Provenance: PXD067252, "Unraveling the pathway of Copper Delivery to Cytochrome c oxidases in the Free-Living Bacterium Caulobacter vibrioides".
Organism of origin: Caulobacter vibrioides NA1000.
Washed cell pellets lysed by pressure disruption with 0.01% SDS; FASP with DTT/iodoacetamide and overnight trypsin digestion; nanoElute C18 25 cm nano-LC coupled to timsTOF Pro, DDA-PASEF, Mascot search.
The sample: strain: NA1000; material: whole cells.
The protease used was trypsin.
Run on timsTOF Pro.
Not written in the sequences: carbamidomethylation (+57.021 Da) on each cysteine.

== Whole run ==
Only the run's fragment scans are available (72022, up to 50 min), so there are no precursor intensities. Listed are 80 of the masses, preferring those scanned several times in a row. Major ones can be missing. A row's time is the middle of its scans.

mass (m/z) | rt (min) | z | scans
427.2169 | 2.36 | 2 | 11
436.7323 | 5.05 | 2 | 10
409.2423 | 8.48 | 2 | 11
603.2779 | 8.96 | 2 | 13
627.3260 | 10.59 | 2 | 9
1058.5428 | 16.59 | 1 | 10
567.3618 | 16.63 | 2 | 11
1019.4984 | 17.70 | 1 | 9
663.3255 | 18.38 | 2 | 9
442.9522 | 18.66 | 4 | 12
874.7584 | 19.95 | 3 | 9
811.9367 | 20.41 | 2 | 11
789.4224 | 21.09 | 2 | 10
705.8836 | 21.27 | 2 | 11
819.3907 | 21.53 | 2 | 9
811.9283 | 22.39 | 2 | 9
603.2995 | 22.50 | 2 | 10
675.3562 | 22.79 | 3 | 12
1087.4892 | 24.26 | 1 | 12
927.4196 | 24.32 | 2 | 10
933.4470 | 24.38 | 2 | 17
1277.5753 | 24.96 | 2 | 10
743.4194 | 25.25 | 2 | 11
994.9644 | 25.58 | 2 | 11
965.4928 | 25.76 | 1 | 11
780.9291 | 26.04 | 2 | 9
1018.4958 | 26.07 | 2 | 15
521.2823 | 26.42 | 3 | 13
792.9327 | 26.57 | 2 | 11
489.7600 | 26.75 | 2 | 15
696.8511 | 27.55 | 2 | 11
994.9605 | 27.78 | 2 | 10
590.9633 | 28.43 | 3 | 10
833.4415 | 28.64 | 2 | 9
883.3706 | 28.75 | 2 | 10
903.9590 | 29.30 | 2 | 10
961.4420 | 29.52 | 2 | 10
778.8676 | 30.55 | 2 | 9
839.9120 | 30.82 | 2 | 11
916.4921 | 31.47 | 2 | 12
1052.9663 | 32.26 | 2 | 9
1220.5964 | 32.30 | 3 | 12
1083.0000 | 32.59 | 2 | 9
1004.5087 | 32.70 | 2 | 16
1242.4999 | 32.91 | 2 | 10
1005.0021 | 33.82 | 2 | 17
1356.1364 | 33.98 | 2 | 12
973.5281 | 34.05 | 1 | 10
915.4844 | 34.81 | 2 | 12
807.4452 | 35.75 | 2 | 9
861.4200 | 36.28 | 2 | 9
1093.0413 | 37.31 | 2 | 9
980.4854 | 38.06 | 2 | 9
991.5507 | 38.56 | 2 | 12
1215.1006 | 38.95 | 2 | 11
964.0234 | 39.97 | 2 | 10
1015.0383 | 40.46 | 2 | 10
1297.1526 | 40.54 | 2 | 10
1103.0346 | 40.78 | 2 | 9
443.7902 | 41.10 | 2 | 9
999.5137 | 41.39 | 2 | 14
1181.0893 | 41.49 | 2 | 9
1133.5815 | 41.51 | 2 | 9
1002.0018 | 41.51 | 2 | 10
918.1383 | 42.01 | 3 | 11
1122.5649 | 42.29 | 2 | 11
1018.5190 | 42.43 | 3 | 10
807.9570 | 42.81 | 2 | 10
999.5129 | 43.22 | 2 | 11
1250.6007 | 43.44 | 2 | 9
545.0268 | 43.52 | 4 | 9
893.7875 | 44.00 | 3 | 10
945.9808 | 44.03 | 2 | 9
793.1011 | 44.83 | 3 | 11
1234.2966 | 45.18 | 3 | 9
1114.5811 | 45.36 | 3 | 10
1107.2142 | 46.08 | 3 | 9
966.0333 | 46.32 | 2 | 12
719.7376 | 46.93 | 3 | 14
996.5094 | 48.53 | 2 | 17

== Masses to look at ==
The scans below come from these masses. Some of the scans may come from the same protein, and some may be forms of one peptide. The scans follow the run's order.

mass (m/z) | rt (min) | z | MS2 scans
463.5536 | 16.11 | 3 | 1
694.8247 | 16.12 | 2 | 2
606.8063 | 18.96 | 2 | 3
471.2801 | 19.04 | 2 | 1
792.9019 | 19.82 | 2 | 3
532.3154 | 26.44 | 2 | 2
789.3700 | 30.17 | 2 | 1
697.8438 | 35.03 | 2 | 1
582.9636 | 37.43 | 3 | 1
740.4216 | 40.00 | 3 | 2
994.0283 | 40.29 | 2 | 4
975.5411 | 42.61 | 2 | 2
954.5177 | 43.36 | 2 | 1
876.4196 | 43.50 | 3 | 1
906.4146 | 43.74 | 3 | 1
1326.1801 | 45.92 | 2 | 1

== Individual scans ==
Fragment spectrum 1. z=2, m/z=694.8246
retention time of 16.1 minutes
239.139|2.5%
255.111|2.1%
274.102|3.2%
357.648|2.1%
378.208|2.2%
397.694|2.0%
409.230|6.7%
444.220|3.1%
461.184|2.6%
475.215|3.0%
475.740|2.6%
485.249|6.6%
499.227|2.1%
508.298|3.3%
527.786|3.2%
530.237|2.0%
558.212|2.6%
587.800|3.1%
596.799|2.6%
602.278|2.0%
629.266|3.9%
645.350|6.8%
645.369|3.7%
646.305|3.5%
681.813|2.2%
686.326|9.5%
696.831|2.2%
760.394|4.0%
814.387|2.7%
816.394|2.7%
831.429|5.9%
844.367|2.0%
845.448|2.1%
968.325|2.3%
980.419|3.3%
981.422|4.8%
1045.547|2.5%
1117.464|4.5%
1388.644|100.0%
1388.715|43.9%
Match: SEGFHADHVHPR, probability 0.99
Explained peaks: 274.10 (b3), 409.23 (y3), 475.74 (y8-H2O^2+), 508.30 (y4), 629.27 (b6), 645.35 (y5), 814.39 (y7-NH3), 831.43 (y7), 980.42 (b9), 1117.46 (b10), 1388.64 (parent)

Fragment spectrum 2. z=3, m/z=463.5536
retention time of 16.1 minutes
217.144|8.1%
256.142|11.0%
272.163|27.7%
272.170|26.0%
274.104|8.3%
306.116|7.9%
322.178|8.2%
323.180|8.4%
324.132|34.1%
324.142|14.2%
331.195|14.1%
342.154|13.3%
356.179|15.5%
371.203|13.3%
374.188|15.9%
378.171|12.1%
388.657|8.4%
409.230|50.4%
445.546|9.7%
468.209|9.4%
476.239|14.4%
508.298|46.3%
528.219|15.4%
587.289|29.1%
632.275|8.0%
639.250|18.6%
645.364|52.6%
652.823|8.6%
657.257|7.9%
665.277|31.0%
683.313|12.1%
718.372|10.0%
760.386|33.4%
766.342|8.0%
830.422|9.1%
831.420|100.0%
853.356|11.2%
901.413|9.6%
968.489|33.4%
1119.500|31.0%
Same neutral mass as scan 1, at another charge and at about the same time. Recurring here: that scan's b3, y3, y4, y5 and y7.
Match: SEGFHADHVHPR, probability 0.99
Explained peaks: 272.17 (y2), 274.10 (b3), 323.18 (y5^2+), 324.13 (internal HAD), 342.15 (internal GFH), 409.23 (y3), 476.24 (y8-NH3^2+), 508.30 (y4), 645.36 (y5), 760.39 (y6), 831.42 (y7), 968.49 (y8)

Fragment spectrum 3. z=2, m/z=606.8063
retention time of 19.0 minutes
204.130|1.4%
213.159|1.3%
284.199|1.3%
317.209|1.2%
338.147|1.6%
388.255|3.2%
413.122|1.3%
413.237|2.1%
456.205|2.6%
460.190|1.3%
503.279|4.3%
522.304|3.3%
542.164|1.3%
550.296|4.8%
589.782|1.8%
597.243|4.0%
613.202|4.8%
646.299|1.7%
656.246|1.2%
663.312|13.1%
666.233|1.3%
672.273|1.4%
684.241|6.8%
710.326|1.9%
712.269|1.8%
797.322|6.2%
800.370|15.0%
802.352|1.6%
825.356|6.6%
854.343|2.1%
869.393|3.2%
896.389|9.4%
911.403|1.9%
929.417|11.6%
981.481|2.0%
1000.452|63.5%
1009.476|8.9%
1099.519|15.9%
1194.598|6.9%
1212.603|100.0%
Match: LVAEHCDALGK, probability 0.99
Explained peaks: 204.13 (y2), 213.16 (b2), 284.20 (b3), 338.15 (internal AEH), 388.26 (y4), 413.12 (internal HCD), 413.24 (b4), 456.21 (y8-H2O^2+), 503.28 (y5), 522.30 (a5), 542.16 (internal EHCD), 550.30 (b5), 663.31 (y6), 710.33 (b6), 800.37 (y7), 825.36 (b7), 896.39 (b8), 911.40 (y8-H2O), 929.42 (y8), 981.48 (a9), 1000.45 (y9), 1009.48 (b9), 1099.52 (y10), 1212.60 (parent)

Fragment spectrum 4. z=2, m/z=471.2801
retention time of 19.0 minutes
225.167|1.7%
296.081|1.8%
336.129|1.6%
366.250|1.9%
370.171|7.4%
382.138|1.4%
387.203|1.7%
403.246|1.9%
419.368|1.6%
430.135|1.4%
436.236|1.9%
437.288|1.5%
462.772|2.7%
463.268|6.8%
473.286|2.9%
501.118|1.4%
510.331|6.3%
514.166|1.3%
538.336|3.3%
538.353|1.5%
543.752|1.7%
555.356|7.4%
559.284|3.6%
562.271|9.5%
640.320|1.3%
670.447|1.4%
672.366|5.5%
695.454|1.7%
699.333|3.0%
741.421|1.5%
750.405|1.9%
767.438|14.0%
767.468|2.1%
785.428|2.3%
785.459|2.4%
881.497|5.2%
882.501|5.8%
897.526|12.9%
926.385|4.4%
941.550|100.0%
Match: RLLATPDR, probability 0.99
Explained peaks: 366.25 (b3-NH3), 370.17 (y3-NH3), 387.20 (y3), 437.29 (b4-NH3), 462.77 (parent-NH3^2+), 538.34 (b5-NH3), 555.36 (b5), 559.28 (y5), 672.37 (y6), 750.41 (b7-NH3), 767.44 (b7), 785.46 (y7), 941.55 (parent)

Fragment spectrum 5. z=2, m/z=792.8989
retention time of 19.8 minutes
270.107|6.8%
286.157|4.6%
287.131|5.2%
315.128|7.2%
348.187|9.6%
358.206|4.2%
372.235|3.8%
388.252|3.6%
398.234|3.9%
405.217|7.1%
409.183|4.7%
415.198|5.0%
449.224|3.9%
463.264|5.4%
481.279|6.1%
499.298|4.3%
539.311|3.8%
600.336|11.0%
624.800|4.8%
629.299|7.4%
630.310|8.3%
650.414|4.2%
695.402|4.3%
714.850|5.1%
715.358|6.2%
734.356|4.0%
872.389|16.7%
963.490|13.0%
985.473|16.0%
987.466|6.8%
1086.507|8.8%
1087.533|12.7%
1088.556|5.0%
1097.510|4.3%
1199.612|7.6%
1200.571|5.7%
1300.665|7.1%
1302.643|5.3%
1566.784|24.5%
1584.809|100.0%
Match: VGQTLTINQ[Deamidated]SHGGSGK, probability 0.70; else VGQTLTIN[Deamidated]QSHGGSGK, probability 0.25
Too few site-determining ions to place the modification firmly.
Explained peaks (best match): 348.19 (y4), 405.22 (y5), 481.28 (b5-H2O), 600.34 (b6), 629.30 (y7), 695.40 (b7-H2O), 714.85 (y14^2+), 715.36 (y14^2+ isotope), 734.36 (y15-H2O^2+), 872.39 (y9), 985.47 (y10), 1086.51 (y11), 1199.61 (y12), 1300.67 (y13), 1584.81 (parent)

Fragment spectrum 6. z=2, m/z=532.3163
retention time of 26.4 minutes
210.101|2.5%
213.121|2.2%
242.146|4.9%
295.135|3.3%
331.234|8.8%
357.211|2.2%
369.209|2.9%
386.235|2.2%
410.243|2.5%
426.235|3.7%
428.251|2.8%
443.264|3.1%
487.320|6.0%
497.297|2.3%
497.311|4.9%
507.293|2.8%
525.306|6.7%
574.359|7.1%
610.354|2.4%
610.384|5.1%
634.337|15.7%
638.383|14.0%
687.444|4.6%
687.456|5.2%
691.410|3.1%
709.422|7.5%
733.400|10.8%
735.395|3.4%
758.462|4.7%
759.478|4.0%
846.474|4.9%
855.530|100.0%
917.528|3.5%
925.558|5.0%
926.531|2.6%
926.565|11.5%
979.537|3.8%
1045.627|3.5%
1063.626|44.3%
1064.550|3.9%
Match: HAPALSGVLAK, probability 0.99
Explained peaks: 331.23 (y3), 357.21 (internal LSGV), 426.24 (internal PALSG), 487.32 (y5), 525.31 (internal PALSGV), 574.36 (y6), 634.34 (b7), 687.44 (y7), 733.40 (b8), 758.46 (y8), 846.47 (b9), 855.53 (y9), 917.53 (b10), 926.57 (y10), 1063.63 (parent)

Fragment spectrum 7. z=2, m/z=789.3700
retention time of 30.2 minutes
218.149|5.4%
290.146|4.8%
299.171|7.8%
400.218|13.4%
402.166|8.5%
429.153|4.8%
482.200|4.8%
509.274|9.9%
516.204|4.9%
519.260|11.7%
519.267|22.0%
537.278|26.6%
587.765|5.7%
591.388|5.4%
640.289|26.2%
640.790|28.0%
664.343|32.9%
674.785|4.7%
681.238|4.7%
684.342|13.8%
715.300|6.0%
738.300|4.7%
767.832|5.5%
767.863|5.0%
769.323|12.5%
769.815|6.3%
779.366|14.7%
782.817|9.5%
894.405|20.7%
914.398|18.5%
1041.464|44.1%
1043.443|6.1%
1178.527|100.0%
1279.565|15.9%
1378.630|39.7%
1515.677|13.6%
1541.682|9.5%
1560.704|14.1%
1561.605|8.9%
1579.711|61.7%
Match: AQVTHFDDGAVFDR, probability 0.99
Explained peaks: 290.15 (y2), 299.17 (b3), 400.22 (b4), 519.26 (y4-NH3), 519.27 (b5-H2O), 537.28 (b5), 640.29 (y11^2+), 640.79 (y11^2+ isotope), 664.34 (y6), 684.34 (b6), 779.37 (y7), 894.41 (y8), 914.40 (b8), 1041.46 (y9), 1178.53 (y10), 1279.57 (y11), 1378.63 (y12)

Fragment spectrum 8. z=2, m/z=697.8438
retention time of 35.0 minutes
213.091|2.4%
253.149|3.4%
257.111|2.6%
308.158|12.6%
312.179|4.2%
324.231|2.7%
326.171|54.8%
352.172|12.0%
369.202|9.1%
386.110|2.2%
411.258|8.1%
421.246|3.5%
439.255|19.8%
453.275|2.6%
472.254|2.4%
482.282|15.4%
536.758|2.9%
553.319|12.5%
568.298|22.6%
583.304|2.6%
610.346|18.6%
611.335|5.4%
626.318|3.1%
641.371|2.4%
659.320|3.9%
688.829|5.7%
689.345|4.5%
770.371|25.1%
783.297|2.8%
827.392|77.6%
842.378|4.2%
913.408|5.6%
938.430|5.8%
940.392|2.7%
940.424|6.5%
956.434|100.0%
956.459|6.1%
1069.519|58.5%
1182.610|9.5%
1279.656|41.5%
Match: DPLVQAFFACAR, probability 0.60
Explained peaks: 213.09 (b2), 308.16 (b3-H2O), 326.17 (b3), 583.30 (y10-NH3^2+), 689.35 (parent-NH3^2+), 1069.52 (y9), 1182.61 (y10), 1279.66 (y11)

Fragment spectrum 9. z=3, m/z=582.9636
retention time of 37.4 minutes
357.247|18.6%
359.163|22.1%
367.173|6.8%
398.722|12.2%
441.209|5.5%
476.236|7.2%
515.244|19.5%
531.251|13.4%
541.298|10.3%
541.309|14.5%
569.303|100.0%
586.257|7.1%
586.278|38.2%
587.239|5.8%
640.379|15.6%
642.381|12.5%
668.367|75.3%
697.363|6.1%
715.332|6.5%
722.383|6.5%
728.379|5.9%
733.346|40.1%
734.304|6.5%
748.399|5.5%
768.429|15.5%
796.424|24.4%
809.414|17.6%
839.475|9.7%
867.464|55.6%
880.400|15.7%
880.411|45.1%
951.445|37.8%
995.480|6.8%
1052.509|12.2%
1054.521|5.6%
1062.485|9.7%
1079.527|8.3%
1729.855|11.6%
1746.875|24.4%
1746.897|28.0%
Match: SRDPLVQAFFACAHK, probability 0.99
Explained peaks: 359.16 (b3), 367.17 (y6^2+), 398.72 (b7^2+), 476.24 (y8^2+), 515.24 (y4), 541.31 (a5), 569.30 (b5), 586.28 (y5), 640.38 (a6), 668.37 (b6), 733.35 (y6), 768.43 (a7), 796.42 (b7), 839.48 (a8), 867.46 (b8), 880.41 (y7), 951.45 (y8), 1062.49 (y9-NH3), 1079.53 (y9), 1746.88 (parent)

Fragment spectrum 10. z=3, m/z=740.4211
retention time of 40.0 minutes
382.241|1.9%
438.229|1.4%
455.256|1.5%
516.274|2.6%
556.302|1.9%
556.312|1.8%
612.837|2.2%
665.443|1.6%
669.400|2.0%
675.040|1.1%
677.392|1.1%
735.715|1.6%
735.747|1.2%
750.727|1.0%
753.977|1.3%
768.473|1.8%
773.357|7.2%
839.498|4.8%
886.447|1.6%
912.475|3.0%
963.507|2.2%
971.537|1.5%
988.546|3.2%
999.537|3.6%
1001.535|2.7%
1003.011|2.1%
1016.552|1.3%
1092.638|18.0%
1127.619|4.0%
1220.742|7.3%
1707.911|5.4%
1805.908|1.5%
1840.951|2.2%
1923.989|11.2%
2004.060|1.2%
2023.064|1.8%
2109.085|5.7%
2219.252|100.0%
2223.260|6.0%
Match: IRDWSDLIKPGVAVITPNPK, probability 0.99
Explained peaks: 438.23 (y4-NH3), 455.26 (y4), 556.31 (y5), 612.84 (b10^2+), 669.40 (y6), 768.47 (y7), 773.36 (b6), 839.50 (y8), 886.45 (b7), 971.54 (a8), 988.55 (b18^2+), 999.54 (b8), 1092.64 (y11), 1127.62 (b9), 1220.74 (y12), 2219.25 (parent)

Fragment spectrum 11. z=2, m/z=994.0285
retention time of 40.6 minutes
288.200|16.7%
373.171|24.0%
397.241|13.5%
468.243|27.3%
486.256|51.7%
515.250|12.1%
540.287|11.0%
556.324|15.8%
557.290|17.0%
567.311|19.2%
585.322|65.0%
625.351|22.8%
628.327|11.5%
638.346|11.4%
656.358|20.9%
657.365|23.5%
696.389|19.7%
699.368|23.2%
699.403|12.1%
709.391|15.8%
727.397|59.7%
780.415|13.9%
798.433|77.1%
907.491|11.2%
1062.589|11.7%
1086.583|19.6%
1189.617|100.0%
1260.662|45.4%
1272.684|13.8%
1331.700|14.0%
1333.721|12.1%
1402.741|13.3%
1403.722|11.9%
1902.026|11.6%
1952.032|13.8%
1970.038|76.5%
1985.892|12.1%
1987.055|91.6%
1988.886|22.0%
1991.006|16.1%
Match: TAEALVAAAPDDQYALVLR, probability 0.90
Explained peaks: 288.20 (y2), 373.17 (b4), 468.24 (b5-H2O), 486.26 (b5), 567.31 (b6-H2O), 585.32 (b6), 638.35 (b7-H2O), 656.36 (b7), 699.40 (a8), 709.39 (b8-H2O), 727.40 (b8), 780.42 (b9-H2O), 798.43 (b9), 1189.62 (y10), 1260.66 (y11), 1331.70 (y12), 1402.74 (y13), 1987.06 (parent)
Apparently also in the isolation window: SPIVVEATQPSAVLSVAYR (2+, m/z 994.05): 397.24 (b4), 625.35 (b6), 696.39 (b7), 1062.59 (y10)

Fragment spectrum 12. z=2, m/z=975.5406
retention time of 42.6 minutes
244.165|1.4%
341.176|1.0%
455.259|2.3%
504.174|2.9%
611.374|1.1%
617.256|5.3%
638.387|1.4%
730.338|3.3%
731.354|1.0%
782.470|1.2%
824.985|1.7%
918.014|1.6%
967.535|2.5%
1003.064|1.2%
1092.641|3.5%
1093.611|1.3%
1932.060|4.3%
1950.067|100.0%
Against scan 10, this peptide measures about 269.17 Da lighter. The peaks in common include scan 10's y4 and y11. Moved by the same mass: scan 10's b6 to 504.17 (b4 here).
Match: DWSDLIKPGVAVITPNPK, probability 0.90
Explained peaks: 244.17 (y2), 341.18 (y3-NH3), 455.26 (y4), 504.17 (b4), 617.26 (b5), 730.34 (b6), 824.99 (y16^2+), 918.01 (y17^2+), 1092.64 (y11), 1950.07 (parent)

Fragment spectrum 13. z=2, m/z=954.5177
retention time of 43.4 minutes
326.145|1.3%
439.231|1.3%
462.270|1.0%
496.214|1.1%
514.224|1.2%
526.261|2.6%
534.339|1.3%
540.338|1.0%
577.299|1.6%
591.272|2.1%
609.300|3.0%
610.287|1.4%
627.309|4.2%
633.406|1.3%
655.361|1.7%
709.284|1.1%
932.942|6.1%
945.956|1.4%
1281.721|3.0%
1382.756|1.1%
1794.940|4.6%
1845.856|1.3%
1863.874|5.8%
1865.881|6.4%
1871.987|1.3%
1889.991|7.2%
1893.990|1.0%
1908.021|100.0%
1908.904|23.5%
Match: LPNNSTPYSSTIVFLVR, probability 0.90
Explained peaks: 439.23 (b4), 526.26 (b5), 534.34 (y4), 609.30 (b6-H2O), 610.29 (b6-NH3), 627.31 (b6), 633.41 (y5), 1281.72 (y11), 1382.76 (y12), 1794.94 (y16), 1908.02 (parent)

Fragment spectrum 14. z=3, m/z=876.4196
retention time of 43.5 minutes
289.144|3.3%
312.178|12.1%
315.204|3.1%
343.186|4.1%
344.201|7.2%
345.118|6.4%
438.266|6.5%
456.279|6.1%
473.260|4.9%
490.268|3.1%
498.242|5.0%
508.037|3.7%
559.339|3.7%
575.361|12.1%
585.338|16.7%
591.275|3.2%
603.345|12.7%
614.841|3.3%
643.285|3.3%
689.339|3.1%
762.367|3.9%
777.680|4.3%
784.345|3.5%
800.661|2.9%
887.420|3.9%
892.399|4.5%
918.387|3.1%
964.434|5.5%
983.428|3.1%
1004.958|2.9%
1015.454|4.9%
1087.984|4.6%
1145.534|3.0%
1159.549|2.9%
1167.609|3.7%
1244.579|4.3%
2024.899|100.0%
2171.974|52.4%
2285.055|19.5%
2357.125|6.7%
Match: GTLALFPSCLWHGTQPFTDADHR, probability 0.90
Explained peaks: 312.18 (y2), 438.27 (b5-H2O), 456.28 (b5), 498.24 (y4), 585.34 (b6-H2O), 603.35 (b6), 762.37 (b14-H2O^2+), 784.35 (y13^2+), 964.43 (y16^2+), 1244.58 (y11), 2024.90 (y17), 2171.97 (y18), 2285.06 (y19)

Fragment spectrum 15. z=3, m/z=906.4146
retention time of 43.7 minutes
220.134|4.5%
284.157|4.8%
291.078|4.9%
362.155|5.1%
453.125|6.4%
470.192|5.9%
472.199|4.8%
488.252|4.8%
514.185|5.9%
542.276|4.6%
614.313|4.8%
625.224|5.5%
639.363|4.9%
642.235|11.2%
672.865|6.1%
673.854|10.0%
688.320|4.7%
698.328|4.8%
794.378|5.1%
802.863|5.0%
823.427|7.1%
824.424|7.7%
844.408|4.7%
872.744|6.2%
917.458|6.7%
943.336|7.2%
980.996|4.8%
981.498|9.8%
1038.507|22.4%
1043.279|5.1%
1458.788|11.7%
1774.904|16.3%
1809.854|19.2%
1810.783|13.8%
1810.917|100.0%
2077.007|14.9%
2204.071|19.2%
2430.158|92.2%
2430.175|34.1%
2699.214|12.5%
Match: DGDPEQDWEGMIGELKADNETVIR, probability 0.90
Explained peaks: 514.19 (b5), 642.24 (b6), 672.87 (y12^2+), 823.43 (y15^2+), 917.46 (y8), 943.34 (b8), 981.00 (y17^2+), 981.50 (y17^2+ isotope), 1038.51 (y18^2+), 1774.90 (y16), 2204.07 (y19), 2430.16 (y21)

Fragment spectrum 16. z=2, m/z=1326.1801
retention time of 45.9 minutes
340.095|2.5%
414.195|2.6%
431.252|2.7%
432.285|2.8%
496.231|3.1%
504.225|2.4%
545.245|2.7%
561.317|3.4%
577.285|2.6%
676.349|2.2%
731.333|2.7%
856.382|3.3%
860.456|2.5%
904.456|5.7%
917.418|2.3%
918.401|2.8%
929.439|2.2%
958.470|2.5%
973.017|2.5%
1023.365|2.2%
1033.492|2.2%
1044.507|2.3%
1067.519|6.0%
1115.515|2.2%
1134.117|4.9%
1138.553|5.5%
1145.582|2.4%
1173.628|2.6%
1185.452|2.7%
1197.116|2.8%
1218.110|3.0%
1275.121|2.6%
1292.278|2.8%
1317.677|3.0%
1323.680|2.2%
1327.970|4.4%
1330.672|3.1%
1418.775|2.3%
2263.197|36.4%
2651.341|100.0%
Match: SVMDGLQADVVTLALAYDIDEIATK, probability 0.90
Explained peaks: 432.29 (y4), 561.32 (y5), 676.35 (y6), 731.33 (b7), 904.46 (y8), 1067.52 (y9), 1115.52 (b11), 1138.55 (y10), 1317.68 (parent-NH3^2+), 2651.34 (parent)

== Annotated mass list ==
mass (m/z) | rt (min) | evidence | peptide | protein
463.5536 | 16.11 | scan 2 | SEGFHADHVHPR | Tetratricopeptide repeat-containing 2OG-Fe(II) oxygenase (A0A0H3CAZ9)
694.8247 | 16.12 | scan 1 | SEGFHADHVHPR | Tetratricopeptide repeat-containing 2OG-Fe(II) oxygenase (A0A0H3CAZ9)
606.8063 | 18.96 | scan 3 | LVAEHCDALGK | 23S rRNA Gm2251 methyltransferase (A0A0H3C674)
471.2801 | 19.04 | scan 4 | RLLATPDR | 23S rRNA Gm2251 methyltransferase (A0A0H3C674)
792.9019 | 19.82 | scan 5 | VGQTLTINQ[Deamidated]SHGGSGK (site uncertain) | ABC-type sulfate transport system, periplasmic component (A0A0H3C475)
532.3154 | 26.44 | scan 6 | HAPALSGVLAK | 23S rRNA Gm2251 methyltransferase (A0A0H3C674)
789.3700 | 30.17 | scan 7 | AQVTHFDDGAVFDR | ABC-type sulfate transport system, periplasmic component (A0A0H3C475)
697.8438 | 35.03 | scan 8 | DPLVQAFFACAR (uncertain) | a variant or close relative of Tetratricopeptide repeat-containing 2OG-Fe(II) oxygenase (A0A0H3CAZ9), if the peptide is right
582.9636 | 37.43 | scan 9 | SRDPLVQAFFACAHK | Tetratricopeptide repeat-containing 2OG-Fe(II) oxygenase (A0A0H3CAZ9)
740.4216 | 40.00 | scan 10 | IRDWSDLIKPGVAVITPNPK | ABC-type sulfate transport system, periplasmic component (A0A0H3C475)
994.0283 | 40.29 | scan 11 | TAEALVAAAPDDQYALVLR | Tetratricopeptide repeat-containing 2OG-Fe(II) oxygenase (A0A0H3CAZ9)
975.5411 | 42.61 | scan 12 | DWSDLIKPGVAVITPNPK | ABC-type sulfate transport system, periplasmic component (A0A0H3C475)
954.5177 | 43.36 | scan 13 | LPNNSTPYSSTIVFLVR | ABC-type sulfate transport system, periplasmic component (A0A0H3C475)
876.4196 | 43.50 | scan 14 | GTLALFPSCLWHGTQPFTDADHR | Tetratricopeptide repeat-containing 2OG-Fe(II) oxygenase (A0A0H3CAZ9)
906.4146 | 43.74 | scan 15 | DGDPEQDWEGMIGELKADNETVIR | Non-specific DNA-binding protein Dps/iron-binding ferritin-like antioxidant protein/ferroxidase (A0A0H3CBW7)
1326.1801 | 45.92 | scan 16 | SVMDGLQADVVTLALAYDIDEIATK | ABC-type sulfate transport system, periplasmic component (A0A0H3C475)

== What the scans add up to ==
- Scans 1, 2, 9, 11 and 14: 4 peptides of Tetratricopeptide repeat-containing 2OG-Fe(II) oxygenase (CCNA_02909, A0A0H3CAZ9). These scans cover residues 263-281, 355-369, 405-416 and 465-487 of its 497 residues. Scan 8 may belong here too.
- Scans 3, 4 and 6: 3 peptides of 23S rRNA Gm2251 methyltransferase (CCNA_01297, A0A0H3C674). These scans cover residues 61-68, 159-169 and 234-244 of its 278 residues.
- Scans 5, 7, 10, 12, 13 and 16: 6 peptides of ABC-type sulfate transport system, periplasmic component (CCNA_00288, A0A0H3C475). These scans cover residues 70-85, 89-113, 125-141, 148-167 and 331-344 of its 349 residues.